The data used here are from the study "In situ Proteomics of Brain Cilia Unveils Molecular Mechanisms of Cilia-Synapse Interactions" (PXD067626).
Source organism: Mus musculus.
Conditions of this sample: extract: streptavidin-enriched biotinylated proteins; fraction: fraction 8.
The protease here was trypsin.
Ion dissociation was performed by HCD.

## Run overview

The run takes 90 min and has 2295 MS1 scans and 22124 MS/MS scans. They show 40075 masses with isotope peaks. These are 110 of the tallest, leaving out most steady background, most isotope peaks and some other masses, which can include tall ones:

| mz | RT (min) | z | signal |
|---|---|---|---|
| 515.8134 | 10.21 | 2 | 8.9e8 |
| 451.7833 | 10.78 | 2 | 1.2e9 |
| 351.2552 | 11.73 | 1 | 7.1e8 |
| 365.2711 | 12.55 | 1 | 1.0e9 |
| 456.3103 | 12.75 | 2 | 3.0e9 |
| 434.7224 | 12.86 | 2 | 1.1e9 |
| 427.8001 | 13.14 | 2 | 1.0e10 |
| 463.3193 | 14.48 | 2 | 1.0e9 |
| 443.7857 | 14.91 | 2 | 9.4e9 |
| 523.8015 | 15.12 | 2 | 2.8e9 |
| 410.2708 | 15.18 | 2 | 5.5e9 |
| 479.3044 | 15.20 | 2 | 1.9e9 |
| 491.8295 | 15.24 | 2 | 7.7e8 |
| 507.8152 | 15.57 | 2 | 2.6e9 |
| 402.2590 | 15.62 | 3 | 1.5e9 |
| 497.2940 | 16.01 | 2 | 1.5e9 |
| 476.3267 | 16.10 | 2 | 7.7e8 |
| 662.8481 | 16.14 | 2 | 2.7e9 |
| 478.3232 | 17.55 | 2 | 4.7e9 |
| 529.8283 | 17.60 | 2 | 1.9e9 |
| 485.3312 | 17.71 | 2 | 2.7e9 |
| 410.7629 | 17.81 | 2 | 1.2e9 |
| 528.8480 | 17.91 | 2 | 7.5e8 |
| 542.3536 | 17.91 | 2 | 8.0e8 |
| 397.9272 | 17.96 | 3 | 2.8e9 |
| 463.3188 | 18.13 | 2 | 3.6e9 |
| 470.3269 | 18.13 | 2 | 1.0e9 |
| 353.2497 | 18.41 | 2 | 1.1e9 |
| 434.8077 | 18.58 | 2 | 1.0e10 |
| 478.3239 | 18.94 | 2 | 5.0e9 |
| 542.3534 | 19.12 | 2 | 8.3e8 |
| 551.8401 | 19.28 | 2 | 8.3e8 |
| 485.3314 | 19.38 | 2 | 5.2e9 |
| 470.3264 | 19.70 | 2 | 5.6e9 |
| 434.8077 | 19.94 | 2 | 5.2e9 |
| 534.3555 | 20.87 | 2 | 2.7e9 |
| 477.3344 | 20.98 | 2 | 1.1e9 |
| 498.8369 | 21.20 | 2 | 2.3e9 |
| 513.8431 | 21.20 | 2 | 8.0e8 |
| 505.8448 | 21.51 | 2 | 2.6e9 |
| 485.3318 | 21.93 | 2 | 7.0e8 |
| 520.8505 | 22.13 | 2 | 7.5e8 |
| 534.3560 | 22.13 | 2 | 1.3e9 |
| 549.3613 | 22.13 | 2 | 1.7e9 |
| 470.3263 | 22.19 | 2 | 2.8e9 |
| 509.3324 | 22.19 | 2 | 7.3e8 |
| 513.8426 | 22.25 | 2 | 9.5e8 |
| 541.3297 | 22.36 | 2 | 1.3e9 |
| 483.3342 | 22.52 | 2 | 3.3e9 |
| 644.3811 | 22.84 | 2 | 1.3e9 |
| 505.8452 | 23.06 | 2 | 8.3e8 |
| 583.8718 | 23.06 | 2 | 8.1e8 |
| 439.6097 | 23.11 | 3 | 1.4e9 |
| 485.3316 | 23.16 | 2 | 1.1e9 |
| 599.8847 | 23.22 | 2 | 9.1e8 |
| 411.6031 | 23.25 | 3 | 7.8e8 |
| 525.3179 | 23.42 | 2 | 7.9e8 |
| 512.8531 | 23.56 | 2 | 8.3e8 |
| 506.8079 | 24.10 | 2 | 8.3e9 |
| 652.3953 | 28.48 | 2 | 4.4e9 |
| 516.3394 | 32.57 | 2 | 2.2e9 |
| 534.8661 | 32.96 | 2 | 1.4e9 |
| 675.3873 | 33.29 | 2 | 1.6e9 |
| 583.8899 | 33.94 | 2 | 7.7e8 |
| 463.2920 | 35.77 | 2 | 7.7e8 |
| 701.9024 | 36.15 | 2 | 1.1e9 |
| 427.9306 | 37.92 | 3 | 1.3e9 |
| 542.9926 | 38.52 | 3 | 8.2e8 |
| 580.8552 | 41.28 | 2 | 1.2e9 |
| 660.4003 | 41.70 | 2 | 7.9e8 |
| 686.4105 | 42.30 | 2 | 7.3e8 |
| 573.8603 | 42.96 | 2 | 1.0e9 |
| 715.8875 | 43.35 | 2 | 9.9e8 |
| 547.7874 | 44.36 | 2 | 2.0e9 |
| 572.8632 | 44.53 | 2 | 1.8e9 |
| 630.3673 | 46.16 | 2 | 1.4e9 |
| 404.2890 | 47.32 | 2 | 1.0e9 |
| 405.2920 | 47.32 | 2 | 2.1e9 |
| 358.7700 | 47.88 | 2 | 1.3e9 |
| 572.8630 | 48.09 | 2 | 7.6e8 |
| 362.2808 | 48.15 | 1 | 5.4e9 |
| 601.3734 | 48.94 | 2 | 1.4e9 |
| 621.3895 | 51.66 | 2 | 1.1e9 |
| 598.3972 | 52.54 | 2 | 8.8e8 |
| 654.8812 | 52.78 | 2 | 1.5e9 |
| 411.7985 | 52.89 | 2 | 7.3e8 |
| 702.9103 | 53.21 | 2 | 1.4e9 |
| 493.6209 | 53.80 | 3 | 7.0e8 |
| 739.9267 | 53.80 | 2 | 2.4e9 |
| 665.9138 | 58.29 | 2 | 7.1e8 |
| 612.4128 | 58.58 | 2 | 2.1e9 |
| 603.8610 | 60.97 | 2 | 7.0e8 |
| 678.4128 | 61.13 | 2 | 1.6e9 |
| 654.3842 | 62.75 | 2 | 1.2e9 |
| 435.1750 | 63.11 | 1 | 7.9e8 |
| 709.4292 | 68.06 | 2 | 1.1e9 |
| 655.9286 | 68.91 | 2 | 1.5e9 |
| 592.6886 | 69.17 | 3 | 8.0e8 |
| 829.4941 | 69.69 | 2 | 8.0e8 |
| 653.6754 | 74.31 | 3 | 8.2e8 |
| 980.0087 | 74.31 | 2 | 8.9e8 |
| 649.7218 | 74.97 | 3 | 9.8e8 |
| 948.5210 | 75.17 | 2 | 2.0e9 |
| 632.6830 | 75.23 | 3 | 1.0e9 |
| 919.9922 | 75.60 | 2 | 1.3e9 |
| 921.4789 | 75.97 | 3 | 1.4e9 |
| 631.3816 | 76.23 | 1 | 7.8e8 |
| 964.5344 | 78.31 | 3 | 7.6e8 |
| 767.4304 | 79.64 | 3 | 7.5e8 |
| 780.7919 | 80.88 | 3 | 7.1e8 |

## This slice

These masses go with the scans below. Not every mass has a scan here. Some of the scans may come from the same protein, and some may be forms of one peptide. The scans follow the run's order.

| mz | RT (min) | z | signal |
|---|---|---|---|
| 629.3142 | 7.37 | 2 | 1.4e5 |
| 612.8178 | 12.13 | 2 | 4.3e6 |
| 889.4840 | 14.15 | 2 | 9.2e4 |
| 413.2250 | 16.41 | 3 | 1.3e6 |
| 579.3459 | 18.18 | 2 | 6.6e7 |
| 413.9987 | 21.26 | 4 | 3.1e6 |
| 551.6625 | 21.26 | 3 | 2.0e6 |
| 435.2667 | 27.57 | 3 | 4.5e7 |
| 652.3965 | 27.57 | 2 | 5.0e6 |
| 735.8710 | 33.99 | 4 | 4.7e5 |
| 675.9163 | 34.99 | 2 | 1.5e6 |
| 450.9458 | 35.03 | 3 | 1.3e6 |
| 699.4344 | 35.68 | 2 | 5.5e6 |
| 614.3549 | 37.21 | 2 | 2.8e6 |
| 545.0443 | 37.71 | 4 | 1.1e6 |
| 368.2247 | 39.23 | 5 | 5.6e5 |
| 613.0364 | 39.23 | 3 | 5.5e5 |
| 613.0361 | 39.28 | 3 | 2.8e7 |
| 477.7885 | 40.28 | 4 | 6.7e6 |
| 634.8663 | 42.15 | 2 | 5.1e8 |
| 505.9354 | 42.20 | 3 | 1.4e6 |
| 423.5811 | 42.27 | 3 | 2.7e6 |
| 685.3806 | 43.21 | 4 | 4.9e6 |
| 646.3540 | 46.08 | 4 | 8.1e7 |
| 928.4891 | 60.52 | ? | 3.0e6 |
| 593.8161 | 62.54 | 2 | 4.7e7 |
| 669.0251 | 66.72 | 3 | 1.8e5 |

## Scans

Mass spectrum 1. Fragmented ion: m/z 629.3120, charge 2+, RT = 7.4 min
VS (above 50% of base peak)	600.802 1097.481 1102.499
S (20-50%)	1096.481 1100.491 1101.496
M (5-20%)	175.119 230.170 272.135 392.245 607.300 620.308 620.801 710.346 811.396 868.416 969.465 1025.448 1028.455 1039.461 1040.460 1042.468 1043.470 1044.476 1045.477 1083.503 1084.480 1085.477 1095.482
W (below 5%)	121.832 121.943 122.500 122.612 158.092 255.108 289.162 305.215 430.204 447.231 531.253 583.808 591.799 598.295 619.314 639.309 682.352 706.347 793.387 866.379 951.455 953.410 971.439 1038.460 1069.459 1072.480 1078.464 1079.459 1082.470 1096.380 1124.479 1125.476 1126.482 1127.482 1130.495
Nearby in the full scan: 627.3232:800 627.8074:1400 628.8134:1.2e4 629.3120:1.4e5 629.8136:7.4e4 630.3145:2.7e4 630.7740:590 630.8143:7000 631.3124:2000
Proposed sequence: [TMTpro]-SC[Carbamidomethyl]SATGTNR (confidence 99%)
Assigned peaks: y1+ 175.119, p-H2O++ 620.308, b4+ 710.346, b5+ 811.396, b8+ 1083.503, p-NH3++ 620.801, b7+ 969.465, b1+ 392.245, y2-NH3+ 272.135, b6+ 868.416, y1-NH3+ 158.092, b3+ 639.309, y8+ 866.379, y5-NH3+ 531.253, y4-NH3+ 430.204, y4+ 447.231, y7+ 706.347, y2+ 289.162, y6+ 619.314, a4+ 682.352, b7-H2O+ 951.455, tag ion 305.215, b5-H2O+ 793.387

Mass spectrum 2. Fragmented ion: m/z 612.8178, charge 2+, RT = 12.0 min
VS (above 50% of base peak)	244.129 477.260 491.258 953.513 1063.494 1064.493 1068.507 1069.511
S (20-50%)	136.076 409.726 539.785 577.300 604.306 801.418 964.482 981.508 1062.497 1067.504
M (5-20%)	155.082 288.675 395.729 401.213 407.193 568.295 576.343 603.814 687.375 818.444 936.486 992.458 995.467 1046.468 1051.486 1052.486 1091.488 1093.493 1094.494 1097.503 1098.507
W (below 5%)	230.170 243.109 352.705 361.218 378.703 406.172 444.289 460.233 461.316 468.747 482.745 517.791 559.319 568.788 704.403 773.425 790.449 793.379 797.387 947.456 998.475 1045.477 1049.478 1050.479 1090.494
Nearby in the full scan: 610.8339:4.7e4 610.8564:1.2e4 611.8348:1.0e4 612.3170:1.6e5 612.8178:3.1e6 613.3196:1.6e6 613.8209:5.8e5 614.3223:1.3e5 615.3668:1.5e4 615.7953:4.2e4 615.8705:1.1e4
Proposed sequence: [TMTpro]-RDQNYPGA (confidence 99%)
Assigned peaks: y3+ 244.129, b5++ 491.258, a5+ 953.513, b5+ 981.508, b4-NH3+ 801.418, b5-NH3+ 964.482, p-NH3++ 604.306, b6++ 539.785, imm Y 136.076, b4++ 409.726, b4+ 818.444, b7++ 568.295, b2+ 576.343, internal-PG 155.082, y4+ 407.193, p-H2O++ 603.814, b4-NH3++ 401.213, b3-NH3+ 687.375, b2-NH3+ 559.319, a4+ 790.449, b5-NH3++ 482.745, internal-QNY 406.172, b1+ 461.316, internal-QN 243.109, b3+ 704.403

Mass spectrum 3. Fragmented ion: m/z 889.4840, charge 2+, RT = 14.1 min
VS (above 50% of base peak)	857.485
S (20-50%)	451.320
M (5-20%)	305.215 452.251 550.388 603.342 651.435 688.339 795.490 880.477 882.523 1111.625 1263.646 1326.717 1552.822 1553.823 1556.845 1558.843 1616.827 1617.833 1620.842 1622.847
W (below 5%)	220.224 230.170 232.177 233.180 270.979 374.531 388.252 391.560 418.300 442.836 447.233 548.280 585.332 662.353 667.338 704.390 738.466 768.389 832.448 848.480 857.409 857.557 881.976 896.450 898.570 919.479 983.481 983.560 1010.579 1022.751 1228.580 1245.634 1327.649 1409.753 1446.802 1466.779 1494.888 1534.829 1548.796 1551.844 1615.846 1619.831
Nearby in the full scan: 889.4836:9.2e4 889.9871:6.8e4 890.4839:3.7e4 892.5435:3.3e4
Proposed sequence: [TMTpro]-M[Oxidation]SQTQSGSTVK[TMTpro] (confidence 99%)
Assigned peaks: p-CH4SO++ 857.485, y1+ 451.320, y6+ 882.523, p-H2O++ 880.477, y2+ 550.388, y8+ 1111.625, y10+ 1326.717, y5+ 795.490, y3+ 651.435, b3-CH4SO+ 603.342, b10-CH4SO+ 1263.646, tag ion 305.215, b1+ 452.251, b3+ 667.338, y4+ 738.466, b5-CH4SO+ 832.448, b5+ 896.450, y7+ 1010.579, b4+ 768.389, b10+ 1327.649, b6-CH4SO+ 919.479, b4-CH4SO+ 704.390, b9+ 1228.580, b6+ 983.481

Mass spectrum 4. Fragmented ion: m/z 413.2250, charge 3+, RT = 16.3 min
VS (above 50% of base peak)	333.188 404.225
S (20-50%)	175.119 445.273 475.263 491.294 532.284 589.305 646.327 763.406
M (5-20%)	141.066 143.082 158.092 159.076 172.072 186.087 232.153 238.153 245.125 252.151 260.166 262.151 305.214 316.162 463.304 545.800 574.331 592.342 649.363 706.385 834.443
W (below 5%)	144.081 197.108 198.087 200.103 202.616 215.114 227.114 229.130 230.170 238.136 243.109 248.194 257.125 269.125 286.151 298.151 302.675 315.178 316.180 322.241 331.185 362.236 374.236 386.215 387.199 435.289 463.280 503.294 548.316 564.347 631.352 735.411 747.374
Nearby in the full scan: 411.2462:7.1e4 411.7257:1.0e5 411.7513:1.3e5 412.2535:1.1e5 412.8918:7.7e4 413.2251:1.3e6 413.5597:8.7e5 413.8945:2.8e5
Proposed sequence: [TMTpro]-WTGGGAAASR (confidence 99%)
Assigned peaks: y4+ 404.225, y3+ 333.188, y8+ 646.327, b5+ 763.406, y7+ 589.305, b1+ 491.294, y6+ 532.284, y1+ 175.119, y5+ 475.263, y2+ 262.151, b2+ 592.342, y2-NH3+ 245.125, a1+ 463.304, tag ion 305.214, y1-NH3+ 158.092, b3+ 649.363, b4+ 706.385, b2-H2O+ 574.331, internal-TG-H2O 141.066, internal-AA 143.082, y3-NH3+ 316.162, b6+ 834.443, internal-GGG 172.072, internal-TG 159.076, internal-GGA 186.087, a5+ 735.411, y4++ 202.616, internal-GGGA 243.109, y4-NH3+ 387.199, y7-H2O++ 286.151, internal-GAA 200.103, y4-H2O+ 386.215, y3-H2O+ 315.178, y5-H2O++ 229.130, y5++ 238.136, internal-GGAA 257.125, y9+ 747.374, b3-H2O+ 631.352, a2+ 564.347, y7+++ 197.108

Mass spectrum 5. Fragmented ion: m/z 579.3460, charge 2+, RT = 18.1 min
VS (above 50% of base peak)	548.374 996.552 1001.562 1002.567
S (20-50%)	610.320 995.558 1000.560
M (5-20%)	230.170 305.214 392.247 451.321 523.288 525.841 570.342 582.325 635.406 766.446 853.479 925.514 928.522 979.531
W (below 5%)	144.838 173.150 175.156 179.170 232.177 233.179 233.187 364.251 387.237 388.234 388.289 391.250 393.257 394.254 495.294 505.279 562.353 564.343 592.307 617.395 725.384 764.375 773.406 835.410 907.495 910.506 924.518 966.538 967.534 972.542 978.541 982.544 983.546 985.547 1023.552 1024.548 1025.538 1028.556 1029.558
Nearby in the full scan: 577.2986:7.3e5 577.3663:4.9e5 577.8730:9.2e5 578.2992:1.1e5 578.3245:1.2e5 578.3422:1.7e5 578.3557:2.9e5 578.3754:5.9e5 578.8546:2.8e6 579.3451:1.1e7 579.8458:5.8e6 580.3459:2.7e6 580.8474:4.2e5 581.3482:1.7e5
Proposed sequence: not identified

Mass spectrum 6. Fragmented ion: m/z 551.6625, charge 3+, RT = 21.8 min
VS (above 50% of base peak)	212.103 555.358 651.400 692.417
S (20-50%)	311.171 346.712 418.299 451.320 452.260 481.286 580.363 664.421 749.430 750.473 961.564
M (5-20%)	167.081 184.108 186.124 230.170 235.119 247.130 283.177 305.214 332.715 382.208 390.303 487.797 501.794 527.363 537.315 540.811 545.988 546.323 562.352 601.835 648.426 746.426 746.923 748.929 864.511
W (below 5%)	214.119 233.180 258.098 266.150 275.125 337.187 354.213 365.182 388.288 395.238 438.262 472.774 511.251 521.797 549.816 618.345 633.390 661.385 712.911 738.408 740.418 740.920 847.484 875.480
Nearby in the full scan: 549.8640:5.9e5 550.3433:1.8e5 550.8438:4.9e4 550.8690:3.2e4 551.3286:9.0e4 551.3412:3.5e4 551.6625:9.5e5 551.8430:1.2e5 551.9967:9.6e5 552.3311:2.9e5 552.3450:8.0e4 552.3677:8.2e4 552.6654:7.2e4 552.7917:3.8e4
Proposed sequence: [TMTpro]-IHHPNVAEK[TMTpro] (confidence 99%)
Assigned peaks: b2+ 555.358, y3+ 651.400, b3+ 692.417, internal-PN 212.103, y2+ 580.363, y6+ 961.564, y6++ 481.286, y1+ 451.320, b1+ 418.299, a3+ 664.421, y4+ 750.473, internal-PNV 311.171, b3++ 346.712, b5++ 452.260, y5+ 864.511, a2+ 527.363, b6++ 501.794, a1+ 390.303, y7-H2O++ 540.811, p-NH3+++ M+1 546.323, tag ion 305.214, b7++ 537.315, y2-H2O+ 562.352, internal-PN-CO 184.108, internal-PNVA 382.208, internal-HP 235.119, internal-HH-CO 247.130, internal-NV-CO 186.124, p-NH3+++ 545.988, b8++ 601.835, internal-HH 275.125, y7++ 549.816, internal-PNVAE 511.251, y5-NH3+ 847.484, b4++ 395.238, internal-NV 214.119, y8++ 618.345, y6-NH3++ 472.774, y3-H2O+ 633.390

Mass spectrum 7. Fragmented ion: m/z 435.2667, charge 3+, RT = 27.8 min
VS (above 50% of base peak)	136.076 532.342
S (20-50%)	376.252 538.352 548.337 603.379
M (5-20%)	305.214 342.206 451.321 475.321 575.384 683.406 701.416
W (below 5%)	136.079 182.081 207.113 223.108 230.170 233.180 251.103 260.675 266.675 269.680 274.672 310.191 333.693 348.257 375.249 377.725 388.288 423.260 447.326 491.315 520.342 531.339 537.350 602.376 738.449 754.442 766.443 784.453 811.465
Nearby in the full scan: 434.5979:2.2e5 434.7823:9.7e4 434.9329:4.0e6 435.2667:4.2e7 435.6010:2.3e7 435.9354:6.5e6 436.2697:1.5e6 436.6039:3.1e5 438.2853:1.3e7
Proposed sequence: [TMTpro]-AVGAYSK[TMTpro] (confidence 99%)
Assigned peaks: imm Y 136.076, b3+ 532.342, b4+ 603.379, y2+ 538.352, b1+ 376.252, y1+ 451.321, y3-H2O+ 683.406, b2+ 475.321, a4+ 575.384, y3+ 701.416, tag ion 305.214, y3-H2O++ 342.206, a1+ 348.257, y2-H2O+ 520.342, y2-H2O++ 260.675, b5+ 766.443, internal-YS-CO 223.108, y5-H2O+ 811.465, a2+ 447.326, internal-YS 251.103, y4-H2O++ 377.725, y2++ 269.680, y4-H2O+ 754.442, a5+ 738.449

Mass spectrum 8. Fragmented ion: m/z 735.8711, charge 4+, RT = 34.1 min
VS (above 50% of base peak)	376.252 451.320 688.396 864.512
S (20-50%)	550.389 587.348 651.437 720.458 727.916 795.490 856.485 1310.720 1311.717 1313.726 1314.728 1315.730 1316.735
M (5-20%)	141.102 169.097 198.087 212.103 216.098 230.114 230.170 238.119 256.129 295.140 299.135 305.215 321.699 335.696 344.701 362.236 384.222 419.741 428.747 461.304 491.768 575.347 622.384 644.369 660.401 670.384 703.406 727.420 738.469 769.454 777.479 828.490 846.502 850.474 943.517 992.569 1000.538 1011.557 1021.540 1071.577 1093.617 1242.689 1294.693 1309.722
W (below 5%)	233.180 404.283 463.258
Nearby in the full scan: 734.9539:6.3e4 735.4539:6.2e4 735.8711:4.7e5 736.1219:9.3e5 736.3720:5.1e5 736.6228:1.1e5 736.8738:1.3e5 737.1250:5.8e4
Proposed sequence: unidentified

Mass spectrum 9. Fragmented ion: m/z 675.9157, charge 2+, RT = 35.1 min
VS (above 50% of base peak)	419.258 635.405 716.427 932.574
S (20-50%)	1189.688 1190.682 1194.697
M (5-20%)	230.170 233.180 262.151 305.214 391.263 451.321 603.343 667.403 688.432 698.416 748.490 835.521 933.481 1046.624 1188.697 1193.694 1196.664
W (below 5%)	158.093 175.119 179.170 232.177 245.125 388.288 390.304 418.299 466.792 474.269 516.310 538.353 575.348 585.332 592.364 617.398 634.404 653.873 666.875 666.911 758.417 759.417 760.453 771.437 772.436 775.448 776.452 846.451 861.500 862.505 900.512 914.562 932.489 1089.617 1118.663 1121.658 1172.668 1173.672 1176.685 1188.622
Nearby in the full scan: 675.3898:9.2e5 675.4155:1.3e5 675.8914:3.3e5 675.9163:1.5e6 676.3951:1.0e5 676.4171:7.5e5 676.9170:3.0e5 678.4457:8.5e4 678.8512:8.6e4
Proposed sequence: [TMTpro]-NPSLPSK[TMTpro] (confidence 99%)
Assigned peaks: y3+ 635.405, y6+ 932.574, b1+ 419.258, b4+ 716.427, b3+ 603.343, p-NH3++ 667.403, y4+ 748.490, a4+ 688.432, b4-H2O+ 698.416, y1+ 451.321, a1+ 391.263, tag ion 305.214, y5+ 835.521, p-H2O++ 666.911, y2+ 538.353, y6-H2O+ 914.562, b3-H2O+ 585.332, b2+ 516.310, b6+ 900.512, a3+ 575.348, y6++ 466.792, y3-H2O+ 617.398

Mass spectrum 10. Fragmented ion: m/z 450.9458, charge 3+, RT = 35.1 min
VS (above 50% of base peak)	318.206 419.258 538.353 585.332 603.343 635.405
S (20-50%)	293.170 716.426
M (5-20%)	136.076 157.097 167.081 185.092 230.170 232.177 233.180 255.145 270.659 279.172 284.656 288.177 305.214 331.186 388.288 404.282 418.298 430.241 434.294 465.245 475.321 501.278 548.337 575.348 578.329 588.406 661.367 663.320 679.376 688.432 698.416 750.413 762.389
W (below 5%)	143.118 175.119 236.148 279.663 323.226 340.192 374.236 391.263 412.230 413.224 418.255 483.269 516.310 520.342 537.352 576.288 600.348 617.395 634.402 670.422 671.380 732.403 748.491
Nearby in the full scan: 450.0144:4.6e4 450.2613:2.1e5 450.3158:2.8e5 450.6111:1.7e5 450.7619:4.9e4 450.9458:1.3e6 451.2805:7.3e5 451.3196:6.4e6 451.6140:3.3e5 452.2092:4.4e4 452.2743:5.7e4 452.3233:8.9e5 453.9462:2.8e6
Same neutral mass as scan 9, at another charge and at about the same time. Shared peaks include scan 9's b1+, b2+, b3+, b4+, y2+, y3+ and y4+.
Proposed sequence: [TMTpro]-NPSLPSK[TMTpro] (confidence 95%)
Assigned peaks: y3+ 635.405, b1+ 419.258, y2+ 538.353, b3-H2O+ 585.332, b3+ 603.343, y3++ 318.206, b4+ 716.426, a4+ 688.432, internal-PS-H2O 167.081, internal-PS-CO 157.097, tag ion 305.214, b4-H2O+ 698.416, a3+ 575.348, internal-PS 185.092, y1-NH3+ 434.294, y3-H2O+ 617.395, y2-H2O+ 520.342, b2+ 516.310, a1+ 391.263, y4+ 748.491

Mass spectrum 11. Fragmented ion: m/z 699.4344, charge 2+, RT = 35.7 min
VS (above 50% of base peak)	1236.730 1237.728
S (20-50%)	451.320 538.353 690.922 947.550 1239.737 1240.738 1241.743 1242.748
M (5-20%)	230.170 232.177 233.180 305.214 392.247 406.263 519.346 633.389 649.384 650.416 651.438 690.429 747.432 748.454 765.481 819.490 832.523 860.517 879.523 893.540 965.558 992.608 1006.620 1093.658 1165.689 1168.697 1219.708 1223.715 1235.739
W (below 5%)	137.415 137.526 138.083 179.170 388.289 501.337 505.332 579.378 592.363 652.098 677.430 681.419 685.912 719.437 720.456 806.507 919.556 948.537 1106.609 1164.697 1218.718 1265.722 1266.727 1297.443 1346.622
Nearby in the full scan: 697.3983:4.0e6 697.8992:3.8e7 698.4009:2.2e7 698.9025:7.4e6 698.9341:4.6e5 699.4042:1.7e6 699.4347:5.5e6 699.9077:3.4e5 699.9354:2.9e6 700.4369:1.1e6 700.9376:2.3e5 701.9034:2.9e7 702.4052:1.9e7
Proposed sequence: [TMTpro]-TINNISK[TMTpro] (confidence 99%)
Assigned peaks: p-NH3++ 690.922, y2+ 538.353, y1+ 451.320, b6+ 947.550, b4+ 747.432, y5+ 879.523, b5+ 860.517, p-H2O++ 690.429, y4-NH3+ 748.454, b1+ 406.263, tag ion 305.214, y6+ 992.608, y4+ 765.481, b2+ 519.346, b3+ 633.389, a5+ 832.523, y3+ 651.438, a6+ 919.556, b2-H2O+ 501.337, a4+ 719.437

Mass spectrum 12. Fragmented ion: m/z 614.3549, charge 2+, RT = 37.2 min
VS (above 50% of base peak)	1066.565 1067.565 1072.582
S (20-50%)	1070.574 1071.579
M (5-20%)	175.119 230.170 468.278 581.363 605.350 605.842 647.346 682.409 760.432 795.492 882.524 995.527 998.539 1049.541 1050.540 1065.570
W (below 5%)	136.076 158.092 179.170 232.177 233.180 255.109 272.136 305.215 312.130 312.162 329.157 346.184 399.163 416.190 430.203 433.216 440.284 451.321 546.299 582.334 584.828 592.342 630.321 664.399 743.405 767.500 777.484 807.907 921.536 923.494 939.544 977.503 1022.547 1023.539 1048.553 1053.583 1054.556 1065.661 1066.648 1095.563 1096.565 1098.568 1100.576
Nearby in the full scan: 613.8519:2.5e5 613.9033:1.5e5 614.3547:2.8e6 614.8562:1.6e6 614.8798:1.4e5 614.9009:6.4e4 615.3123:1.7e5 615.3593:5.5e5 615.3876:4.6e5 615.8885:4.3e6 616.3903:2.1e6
Proposed sequence: [TMTpro]-YITISGNR (confidence 99%)
Assigned peaks: b1+ 468.278, b3+ 682.409, y1+ 175.119, y7+ 760.432, p-H2O++ 605.350, y6+ 647.346, p-NH3++ 605.842, b4+ 795.492, b2+ 581.363, b5+ 882.524, b3-H2O+ 664.399, y1-NH3+ 158.092, a1+ 440.284, tag ion 305.215, b7+ 1053.583, y2-NH3+ 272.136, y4-NH3+ 416.190, y4+ 433.216, b4-H2O+ 777.484, y3-NH3+ 329.157, y5+ 546.299, b6-H2O+ 921.536, y3+ 346.184, imm Y 136.076, a4+ 767.500, y7-NH3+ 743.405, b6+ 939.544, y6-NH3+ 630.321

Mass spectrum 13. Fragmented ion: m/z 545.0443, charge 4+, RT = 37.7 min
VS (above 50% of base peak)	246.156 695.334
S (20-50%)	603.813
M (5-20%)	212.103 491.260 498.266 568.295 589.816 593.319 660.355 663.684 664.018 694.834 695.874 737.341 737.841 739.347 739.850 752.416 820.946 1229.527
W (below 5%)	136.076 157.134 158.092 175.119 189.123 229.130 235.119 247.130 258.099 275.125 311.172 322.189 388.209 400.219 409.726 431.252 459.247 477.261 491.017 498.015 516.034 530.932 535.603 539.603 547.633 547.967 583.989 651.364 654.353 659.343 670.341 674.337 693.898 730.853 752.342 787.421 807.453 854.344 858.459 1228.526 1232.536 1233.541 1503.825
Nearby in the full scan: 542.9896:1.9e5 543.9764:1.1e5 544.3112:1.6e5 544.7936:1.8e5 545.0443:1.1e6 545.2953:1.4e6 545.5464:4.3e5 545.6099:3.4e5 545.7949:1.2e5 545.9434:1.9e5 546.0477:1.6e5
Against scan 2, the neutral mass is about 952.53 Da heavier. The peaks in common include that scan's b4++, b5++ and b7++.
Proposed sequence: [TMTpro]-RDQNYPGAIAIHHPNVA (confidence 99%)
Assigned peaks: b8++ 603.813, b10++ 695.874, b7++ 568.295, b9++ 660.355, b15+++ M+1 664.018, b11++ 752.416, b15+++ 663.684, b12++ 820.946, b13+++ 593.319, b5++ 491.260, y8+ 858.459, internal-AIHH 459.247, y6+ 674.337, internal-IHH 388.209, imm Y 136.076, y4+ 400.219, b12+++ M+1 547.967, y2+ 189.123, y7+ 787.421, b12+++ 547.633, internal-PNV 311.172, b4++ 409.726, b11+ 1503.825, internal-AIH 322.189

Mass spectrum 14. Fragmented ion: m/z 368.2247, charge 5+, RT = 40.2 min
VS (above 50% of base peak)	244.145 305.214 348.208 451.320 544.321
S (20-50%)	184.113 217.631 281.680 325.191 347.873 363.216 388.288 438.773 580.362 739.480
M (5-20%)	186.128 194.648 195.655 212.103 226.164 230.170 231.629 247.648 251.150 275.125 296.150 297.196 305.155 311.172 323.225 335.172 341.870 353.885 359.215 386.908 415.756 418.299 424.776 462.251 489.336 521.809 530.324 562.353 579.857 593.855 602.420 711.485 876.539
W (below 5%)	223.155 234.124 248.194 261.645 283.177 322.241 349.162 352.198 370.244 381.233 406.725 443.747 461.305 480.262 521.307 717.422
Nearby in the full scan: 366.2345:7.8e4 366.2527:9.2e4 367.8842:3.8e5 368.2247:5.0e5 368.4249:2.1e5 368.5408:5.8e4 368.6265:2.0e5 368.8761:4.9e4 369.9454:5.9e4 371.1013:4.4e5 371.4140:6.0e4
Against scan 6, this peptide measures about 184.12 Da heavier. The peaks in common include scan 6's b1+, y1+ and y2+. Shifted by that mass, divided by the ion's charge: that scan's b2+ to 739.480 (b4+ here), b3+ to 876.539 (b5+ here), b3++ to 438.773 (b5++ here), b5++ to 544.321 (b7++ here), b6++ to 593.855 (b8++ here).
Proposed sequence: [TMTpro]-IAIHHPNVAEK[TMTpro] (confidence 99%)
Assigned peaks: y1+ 451.320, tag ion 305.214, b7++ 544.321, b4+ 739.480, y2+ 580.362, b5++ 438.773, b7+++ 363.216, y2-H2O++ 281.680, b8++ 593.855, b2+ 489.336, y2-H2O+ 562.353, b3+ 602.420, b1+ 418.299, y1++ 226.164, internal-PNV 311.172, b5+ 876.539, a4+ 711.485, b4++ 370.244, internal-HPN 349.162

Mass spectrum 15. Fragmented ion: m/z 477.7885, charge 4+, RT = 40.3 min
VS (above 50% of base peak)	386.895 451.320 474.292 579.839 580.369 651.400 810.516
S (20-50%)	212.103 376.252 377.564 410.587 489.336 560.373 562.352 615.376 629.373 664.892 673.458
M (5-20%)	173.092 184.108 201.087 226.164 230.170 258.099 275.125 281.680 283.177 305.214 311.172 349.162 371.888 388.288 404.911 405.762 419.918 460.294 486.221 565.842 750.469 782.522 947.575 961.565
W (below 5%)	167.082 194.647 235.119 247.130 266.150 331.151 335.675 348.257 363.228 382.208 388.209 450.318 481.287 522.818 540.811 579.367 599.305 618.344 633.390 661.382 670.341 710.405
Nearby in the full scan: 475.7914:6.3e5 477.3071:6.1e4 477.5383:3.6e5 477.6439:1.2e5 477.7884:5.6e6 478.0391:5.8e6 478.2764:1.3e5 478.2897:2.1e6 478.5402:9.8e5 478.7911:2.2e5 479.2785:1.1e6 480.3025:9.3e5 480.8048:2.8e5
Compared with scan 14, this peptide measures about 71.04 Da heavier. The peaks in common include scan 14's y1+ and y1++. Shifted by that mass, divided by the ion's charge: that scan's b1+ to 489.336 (b2+ here), b2+ to 560.373 (b3+ here), b3+ to 673.458 (b4+ here), b4+ to 810.516 (b5+ here), b4++ to 405.762 (b5++ here).
Proposed sequence: [TMTpro]-AIAIHHPNVAEK[TMTpro] (confidence 99%)
Assigned peaks: b8++ 579.839, y1+ 451.320, b8+++ 386.895, b6++ 474.292, b5+ 810.516, y3+ 651.400, b9++ 629.373, b3+ 560.373, b4+ 673.458, b1+ 376.252, b2+ 489.336, y2-H2O+ 562.352, internal-PN 212.103, b10++ 664.892, y2-H2O++ 281.680, b5++ 405.762, internal-HH 275.125, tag ion 305.214, b9+++ 419.918, b6+ 947.575, internal-AE-CO 173.092, y6+ 961.565, internal-PNV 311.172, internal-AE 201.087, a5+ 782.522, y1++ 226.164, y4+ 750.469, internal-HPN 349.162, internal-HHPN 486.221, internal-PN-CO 184.108, y3-H2O+ 633.390, internal-HP 235.119, internal-IHH 388.209, b7++ 522.818, y10++ 710.405, y6++ 481.287, y8++ 618.344, internal-HH-CO 247.130, y7-H2O++ 540.811, a1+ 348.257, internal-PNVA 382.208

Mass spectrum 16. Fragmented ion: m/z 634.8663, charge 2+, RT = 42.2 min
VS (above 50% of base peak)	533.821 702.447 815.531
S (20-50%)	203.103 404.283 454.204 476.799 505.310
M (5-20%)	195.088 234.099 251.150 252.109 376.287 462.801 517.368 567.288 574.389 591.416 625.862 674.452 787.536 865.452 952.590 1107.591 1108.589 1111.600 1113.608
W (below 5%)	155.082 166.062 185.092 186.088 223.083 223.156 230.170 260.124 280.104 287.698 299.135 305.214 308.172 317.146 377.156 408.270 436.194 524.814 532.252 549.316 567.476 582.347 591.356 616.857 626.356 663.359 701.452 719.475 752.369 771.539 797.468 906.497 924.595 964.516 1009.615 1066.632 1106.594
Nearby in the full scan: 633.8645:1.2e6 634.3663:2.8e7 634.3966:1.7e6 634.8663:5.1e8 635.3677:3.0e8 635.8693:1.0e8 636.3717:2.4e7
Proposed sequence: [TMTpro]-VLGQLHGGPS (confidence 99%)
Assigned peaks: b5+ 815.531, b4+ 702.447, b8++ 533.821, b7++ 505.310, y5+ 454.204, b6++ 476.799, y2+ 203.103, b1+ 404.283, p-H2O++ 625.862, b2+ 517.368, a5+ 787.536, y9+ 865.452, b6+ 952.590, internal-HG 195.088, b3+ 574.389, internal-HGG 252.109, a4+ 674.452, a1+ 376.287, y6+ 567.288, internal-LH 251.150, b8+ 1066.632, y5-H2O+ 436.194, a6+ 924.595, b9++ 582.347, tag ion 305.214, y3+ 260.124, y8+ 752.369, y4+ 317.146, p-NH3++ 626.356, internal-LH-CO 223.156, b7+ 1009.615, internal-LHG 308.172, b8-H2O++ 524.814, y4-H2O+ 299.135, y2-H2O+ 185.092, internal-GQ 186.088, internal-GP 155.082

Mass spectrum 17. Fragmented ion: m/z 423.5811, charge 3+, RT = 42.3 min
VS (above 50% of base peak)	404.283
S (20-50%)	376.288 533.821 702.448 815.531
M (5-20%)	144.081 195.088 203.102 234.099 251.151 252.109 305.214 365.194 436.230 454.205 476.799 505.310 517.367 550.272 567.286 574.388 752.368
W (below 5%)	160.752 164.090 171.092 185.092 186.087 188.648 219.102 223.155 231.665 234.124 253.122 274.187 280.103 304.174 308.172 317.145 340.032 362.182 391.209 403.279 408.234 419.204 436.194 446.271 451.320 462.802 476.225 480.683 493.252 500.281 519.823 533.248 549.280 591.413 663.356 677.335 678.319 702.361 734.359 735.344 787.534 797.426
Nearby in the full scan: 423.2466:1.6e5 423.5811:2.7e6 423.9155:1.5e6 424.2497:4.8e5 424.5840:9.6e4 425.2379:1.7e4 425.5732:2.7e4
The same neutral mass as scan 16, in a different charge state and at about the same time. The peaks in common include that scan's b6++, b7++, b8++, y2+, y4+, y5+, y6+ and y8+.
Proposed sequence: [TMTpro]-VLGQLHGGPS (confidence 99%)
Assigned peaks: b1+ 404.283, b8++ 533.821, b4+ 702.448, a1+ 376.288, b5+ 815.531, y8+ 752.368, b2+ 517.367, tag ion 305.214, b7++ 505.310, y2+ 203.102, y5+ 454.205, internal-HG 195.088, internal-LH 251.151, internal-HGG 252.109, y6+ 567.286, b3+ 574.388, b6++ 476.799, internal-GQLH 436.230, internal-LHGG 365.194, y8-NH3+ 735.344, internal-LH-CO 223.155, y5-H2O+ 436.194, internal-LHG 308.172, y8-H2O+ 734.359, a5+ 787.534, y7-NH3+ 678.319, y2-H2O+ 185.092, internal-GQ 186.087, y7-H2O+ 677.335, y4+ 317.145, y6-H2O+ 549.280

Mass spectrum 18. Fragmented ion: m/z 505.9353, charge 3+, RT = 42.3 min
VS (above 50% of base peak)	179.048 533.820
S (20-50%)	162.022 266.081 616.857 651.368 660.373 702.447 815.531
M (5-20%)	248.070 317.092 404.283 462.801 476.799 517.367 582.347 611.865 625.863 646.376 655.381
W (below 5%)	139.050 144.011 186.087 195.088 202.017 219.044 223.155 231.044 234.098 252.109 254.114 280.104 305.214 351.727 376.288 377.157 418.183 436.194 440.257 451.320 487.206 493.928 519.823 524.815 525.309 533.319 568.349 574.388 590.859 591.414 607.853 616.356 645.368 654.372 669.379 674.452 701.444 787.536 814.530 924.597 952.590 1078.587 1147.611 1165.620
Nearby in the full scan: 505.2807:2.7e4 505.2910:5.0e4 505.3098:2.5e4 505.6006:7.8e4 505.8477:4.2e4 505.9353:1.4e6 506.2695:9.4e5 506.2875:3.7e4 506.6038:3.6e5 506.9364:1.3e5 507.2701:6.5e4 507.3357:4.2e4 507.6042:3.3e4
Compared with scan 17, the neutral mass is about 247.06 Da heavier. The peaks in common include scan 17's b1+, b2+, b3+, b4+, b5+, b6++ and b8++.
Proposed sequence: [TMTpro]-VLGQLHGGPSSC[Carbamidomethyl] (confidence 99%)
Assigned peaks: y1+ 179.048, b8++ 533.820, b10-H2O++ 616.857, b5+ 815.531, y2+ 266.081, b4+ 702.447, b11-H2O++ 660.373, b6++ 476.799, b10++ 625.863, b1+ 404.283, b9++ 582.347, y2-H2O+ 248.070, b2+ 517.367, b3+ 574.388, b6+ 952.590, a5+ 787.536, b11++ 669.379, internal-HGG 252.109, internal-HG 195.088, a4+ 674.452, b8-H2O++ 524.815, a1+ 376.288, a6+ 924.597, b8-NH3++ 525.309, internal-GQ 186.087, tag ion 305.214

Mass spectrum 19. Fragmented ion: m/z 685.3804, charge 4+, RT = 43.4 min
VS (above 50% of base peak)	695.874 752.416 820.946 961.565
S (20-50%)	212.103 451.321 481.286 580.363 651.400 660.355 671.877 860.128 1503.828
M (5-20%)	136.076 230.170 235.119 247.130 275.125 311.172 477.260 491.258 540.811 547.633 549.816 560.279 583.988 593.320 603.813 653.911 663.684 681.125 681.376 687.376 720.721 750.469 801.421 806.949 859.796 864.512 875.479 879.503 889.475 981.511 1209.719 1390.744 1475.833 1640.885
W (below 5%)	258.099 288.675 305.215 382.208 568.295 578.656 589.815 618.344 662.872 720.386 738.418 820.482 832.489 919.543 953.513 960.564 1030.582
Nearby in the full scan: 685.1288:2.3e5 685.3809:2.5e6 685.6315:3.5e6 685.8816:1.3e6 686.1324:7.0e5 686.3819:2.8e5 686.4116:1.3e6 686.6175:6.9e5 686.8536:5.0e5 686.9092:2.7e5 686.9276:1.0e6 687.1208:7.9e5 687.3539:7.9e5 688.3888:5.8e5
Relative to scan 13, this peptide measures about 561.34 Da heavier. Shared peaks include that scan's b9++, b10++, b11+, b11++, b12++, b12+++, b13+++ and b15+++. Shifted by that mass: scan 13's y2+ to 750.469 (y4+ here), y4+ to 961.565 (y6+ here).
Proposed sequence: [TMTpro]-RDQNYPGAIAIHHPNVAEK[TMTpro] (confidence 99%)
Assigned peaks: y6+ 961.565, b10++ 695.874, b11++ 752.416, b12++ 820.946, y3+ 651.400, b11+ 1503.828, b9++ 660.355, y6++ 481.286, y1+ 451.321, internal-PN 212.103, y2+ 580.363, b13++ 889.475, b13+++ 593.320, b8++ 603.813, y4+ 750.469, y7-H2O++ 540.811, y7++ 549.816, y5+ 864.512, a11+ 1475.833, p-NH3++++ 681.125, b12+++ 547.633, internal-PNV 311.172, y14++ 879.503, p-NH3++++ M+1 681.376, b10+ 1390.744, b5++ 491.258, imm Y 136.076, b3-NH3+ 687.376, internal-HP 235.119, b4-NH3+ 801.421, b15+++ 663.684, internal-HH 275.125, b17+++ M+1 720.721, b12+ 1640.885, internal-HH-CO 247.130, b5+ 981.511, b2++ 288.675, b17+++ 720.386, b7++ 568.295, tag ion 305.215, a5+ 953.513, internal-PNVA 382.208, y8++ 618.344

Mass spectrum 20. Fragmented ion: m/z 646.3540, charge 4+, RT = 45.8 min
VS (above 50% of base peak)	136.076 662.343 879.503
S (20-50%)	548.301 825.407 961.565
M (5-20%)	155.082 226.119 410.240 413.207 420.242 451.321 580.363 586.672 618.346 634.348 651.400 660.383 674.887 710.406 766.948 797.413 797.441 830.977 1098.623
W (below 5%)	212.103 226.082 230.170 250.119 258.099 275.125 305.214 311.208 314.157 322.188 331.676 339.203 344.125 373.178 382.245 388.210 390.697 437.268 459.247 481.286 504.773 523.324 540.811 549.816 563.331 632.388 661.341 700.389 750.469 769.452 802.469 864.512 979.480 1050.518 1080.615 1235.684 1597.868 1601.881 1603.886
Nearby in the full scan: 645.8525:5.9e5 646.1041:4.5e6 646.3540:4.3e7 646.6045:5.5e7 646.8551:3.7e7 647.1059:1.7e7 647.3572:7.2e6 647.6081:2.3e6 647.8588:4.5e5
Relative to scan 19, the neutral mass is about 156.11 Da lighter. Shared peaks include scan 19's y3+, y4+, y5+, y6+, y6++, y7++, y8++ and y14++. Shifted by that mass: scan 19's b5+ to 825.407 (b4+ here).
Proposed sequence: [TMTpro]-DQNYPGAIAIHHPNVAEK[TMTpro] (confidence 99%)
Assigned peaks: imm Y 136.076, b3+ 662.343, y14++ 879.503, y6+ 961.565, b4+ 825.407, b2+ 548.301, y13++ 830.977, y10++ 710.406, y14+++ 586.672, b1+ 420.242, y3+ 651.400, internal-PGA 226.119, y2+ 580.363, a4+ 797.413, y11++ 766.948, y1+ 451.321, y7+ 1098.623, internal-PG 155.082, y8++ 618.346, a3+ 634.348, internal-PGAIA 410.240, y9++ 674.887, y6++ 481.286, y12++ 802.469, y8+ 1235.684, internal-HH 275.125, y7++ 549.816, y4+ 750.469, b7+ 1050.518, y7-H2O++ 540.811, y5+ 864.512, internal-PGAI 339.203, internal-PGAIAI 523.324, internal-AIHH 459.247, internal-PN 212.103, tag ion 305.214, internal-AIH 322.188, y7-H2O+ 1080.615, internal-IHH 388.210, b6+ 979.480

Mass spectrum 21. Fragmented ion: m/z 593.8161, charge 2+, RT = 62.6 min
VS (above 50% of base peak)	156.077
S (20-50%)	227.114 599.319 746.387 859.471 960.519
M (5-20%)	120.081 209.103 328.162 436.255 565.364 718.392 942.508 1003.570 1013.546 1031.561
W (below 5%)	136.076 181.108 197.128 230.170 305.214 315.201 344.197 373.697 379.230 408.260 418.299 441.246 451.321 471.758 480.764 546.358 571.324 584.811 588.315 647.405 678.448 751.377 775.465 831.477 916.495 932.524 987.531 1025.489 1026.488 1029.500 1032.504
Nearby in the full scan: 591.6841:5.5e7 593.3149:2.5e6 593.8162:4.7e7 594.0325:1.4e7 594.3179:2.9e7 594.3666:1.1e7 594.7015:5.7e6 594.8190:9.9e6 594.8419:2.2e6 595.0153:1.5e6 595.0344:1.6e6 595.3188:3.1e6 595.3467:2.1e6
Proposed sequence: [TMTpro]-MYFLTAH (confidence 99%)
Assigned peaks: y1+ 156.077, b3+ 746.387, b4+ 859.471, b2+ 599.319, b5+ 960.519, y2+ 227.114, b5-H2O+ 942.508, b6-H2O+ 1013.546, b1+ 436.255, b6+ 1031.561, imm F 120.081, y3+ 328.162, y2-H2O+ 209.103, a3+ 718.392, a4+ 831.477, p-H2O++ 584.811, y4+ 441.246, a5+ 932.524, a1+ 408.260, a2+ 571.324, tag ion 305.214, y6+ 751.377, imm Y 136.076, y5+ 588.315

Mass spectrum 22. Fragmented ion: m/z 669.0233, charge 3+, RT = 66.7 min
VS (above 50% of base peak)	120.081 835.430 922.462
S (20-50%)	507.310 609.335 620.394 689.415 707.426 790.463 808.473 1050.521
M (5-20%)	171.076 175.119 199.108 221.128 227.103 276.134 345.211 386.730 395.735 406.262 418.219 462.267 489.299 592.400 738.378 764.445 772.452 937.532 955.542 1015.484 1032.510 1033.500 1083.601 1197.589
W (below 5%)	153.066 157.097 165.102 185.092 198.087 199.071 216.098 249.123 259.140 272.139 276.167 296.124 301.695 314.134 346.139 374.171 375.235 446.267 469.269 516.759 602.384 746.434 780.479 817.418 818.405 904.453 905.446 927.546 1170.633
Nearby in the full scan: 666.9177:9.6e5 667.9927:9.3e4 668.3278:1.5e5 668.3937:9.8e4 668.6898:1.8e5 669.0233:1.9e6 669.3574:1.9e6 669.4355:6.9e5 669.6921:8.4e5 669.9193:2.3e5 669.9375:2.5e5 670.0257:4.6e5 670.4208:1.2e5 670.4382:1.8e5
Proposed sequence: [TMTpro]-TTLSTFQSPEFSVTR (confidence 99%)
Assigned peaks: imm F 120.081, y7+ 835.430, y8+ 922.462, b5-H2O+ 790.463, b5+ 808.473, b2+ 507.310, b3+ 620.394, y5+ 609.335, b4+ 707.426, y9+ 1050.521, b4-H2O+ 689.415, y6+ 738.378, y7++ 418.219, y9-NH3+ 1033.500, b6+ 955.542, internal-PE 227.103, internal-FQ 276.134, y4+ 462.267, b2-H2O+ 489.299, y1+ 175.119, internal-TF-CO 221.128, b1+ 406.262, y9-H2O+ 1032.510, internal-PE-CO 199.108, b6-H2O+ 937.532, b7+ 1083.601, y10+ 1197.589, a3+ 592.400, b8+ 1170.633, internal-QS 216.098, y2+ 276.167, b3-H2O+ 602.384, a5+ 780.479, internal-TF 249.123, y3+ 375.235, internal-QS-H2O 198.087, a6+ 927.546, y7-NH3+ 818.405, internal-SPE-H2O 296.124, y8-H2O+ 904.453, y9-H2O++ 516.759, internal-SPE 314.134, internal-SP 185.092, internal-PEF 374.171, y2-NH3+ 259.140, internal-SP-CO 157.097, y7-H2O+ 817.418

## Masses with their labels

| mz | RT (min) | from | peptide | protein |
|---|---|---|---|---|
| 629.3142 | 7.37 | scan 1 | [TMTpro]-SC[Carbamidomethyl]SATGTNR | Protease 1 (P15636) of Achromobacter lyticus, a contaminant |
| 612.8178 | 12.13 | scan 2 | [TMTpro]-RDQNYPGA | Protease 1 (P15636) of Achromobacter lyticus, a contaminant |
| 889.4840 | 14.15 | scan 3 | [TMTpro]-M[Oxidation]SQTQSGSTVK[TMTpro] | Protease 1 (P15636) of Achromobacter lyticus, a contaminant |
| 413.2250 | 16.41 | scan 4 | [TMTpro]-WTGGGAAASR | Protease 1 (P15636) of Achromobacter lyticus, a contaminant |
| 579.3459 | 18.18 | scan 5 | unknown | - |
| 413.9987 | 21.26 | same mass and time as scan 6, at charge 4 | [TMTpro]-IHHPNVAEK[TMTpro] | Protease 1 (P15636) of Achromobacter lyticus, a contaminant |
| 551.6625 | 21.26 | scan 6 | [TMTpro]-IHHPNVAEK[TMTpro] | Protease 1 (P15636) of Achromobacter lyticus, a contaminant |
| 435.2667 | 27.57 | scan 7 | [TMTpro]-AVGAYSK[TMTpro] | Protease 1 (P15636) of Achromobacter lyticus, a contaminant |
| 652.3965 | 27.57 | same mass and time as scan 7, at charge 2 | [TMTpro]-AVGAYSK[TMTpro] | Protease 1 (P15636) of Achromobacter lyticus, a contaminant |
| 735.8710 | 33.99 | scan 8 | unknown | - |
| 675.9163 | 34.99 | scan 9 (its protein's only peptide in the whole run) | [TMTpro]-NPSLPSK[TMTpro] | Eps15l1 (rests on one peptide) |
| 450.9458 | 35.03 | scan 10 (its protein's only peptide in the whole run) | [TMTpro]-NPSLPSK[TMTpro] | Eps15l1 (rests on one peptide) |
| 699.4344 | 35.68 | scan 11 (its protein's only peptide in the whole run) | [TMTpro]-TINNISK[TMTpro] | Appl1 (rests on one peptide) |
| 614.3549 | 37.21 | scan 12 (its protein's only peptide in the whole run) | [TMTpro]-YITISGNR | Dst (rests on one peptide) |
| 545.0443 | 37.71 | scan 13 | [TMTpro]-RDQNYPGAIAIHHPNVA | Protease 1 (P15636) of Achromobacter lyticus, a contaminant |
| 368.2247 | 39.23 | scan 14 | [TMTpro]-IAIHHPNVAEK[TMTpro] | Protease 1 (P15636) of Achromobacter lyticus, a contaminant |
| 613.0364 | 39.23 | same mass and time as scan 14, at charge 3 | [TMTpro]-IAIHHPNVAEK[TMTpro] | Protease 1 (P15636) of Achromobacter lyticus, a contaminant |
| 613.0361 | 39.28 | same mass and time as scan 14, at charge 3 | [TMTpro]-IAIHHPNVAEK[TMTpro] | Protease 1 (P15636) of Achromobacter lyticus, a contaminant |
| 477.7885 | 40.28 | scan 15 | [TMTpro]-AIAIHHPNVAEK[TMTpro] | Protease 1 (P15636) of Achromobacter lyticus, a contaminant |
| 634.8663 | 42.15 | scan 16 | [TMTpro]-VLGQLHGGPS | Protease 1 (P15636) of Achromobacter lyticus, a contaminant |
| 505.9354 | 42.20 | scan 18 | [TMTpro]-VLGQLHGGPSSC[Carbamidomethyl] | Protease 1 (P15636) of Achromobacter lyticus, a contaminant |
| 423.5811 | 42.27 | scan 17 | [TMTpro]-VLGQLHGGPS | Protease 1 (P15636) of Achromobacter lyticus, a contaminant |
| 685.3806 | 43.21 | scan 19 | [TMTpro]-RDQNYPGAIAIHHPNVAEK[TMTpro] | Protease 1 (P15636) of Achromobacter lyticus, a contaminant |
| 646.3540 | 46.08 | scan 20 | [TMTpro]-DQNYPGAIAIHHPNVAEK[TMTpro] | Protease 1 (P15636) of Achromobacter lyticus, a contaminant |
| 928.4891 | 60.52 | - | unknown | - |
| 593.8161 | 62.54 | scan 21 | [TMTpro]-MYFLTAH | Protease 1 (P15636) of Achromobacter lyticus, a contaminant |
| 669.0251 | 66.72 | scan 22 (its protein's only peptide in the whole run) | [TMTpro]-TTLSTFQSPEFSVTR | Snx5 (rests on one peptide) |

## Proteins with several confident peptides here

- Scans 1, 2, 3, 4, 6, 7, 13, 14, 15, 16, 17, 18, 19, 20 and 21: 14 peptides of Protease 1 (P15636, Achromobacter lyticus), a common contaminant. These scans cover residues 229-235, 255-261, 301-311, 342-360, 410-428 and 439-448 of its 653 residues.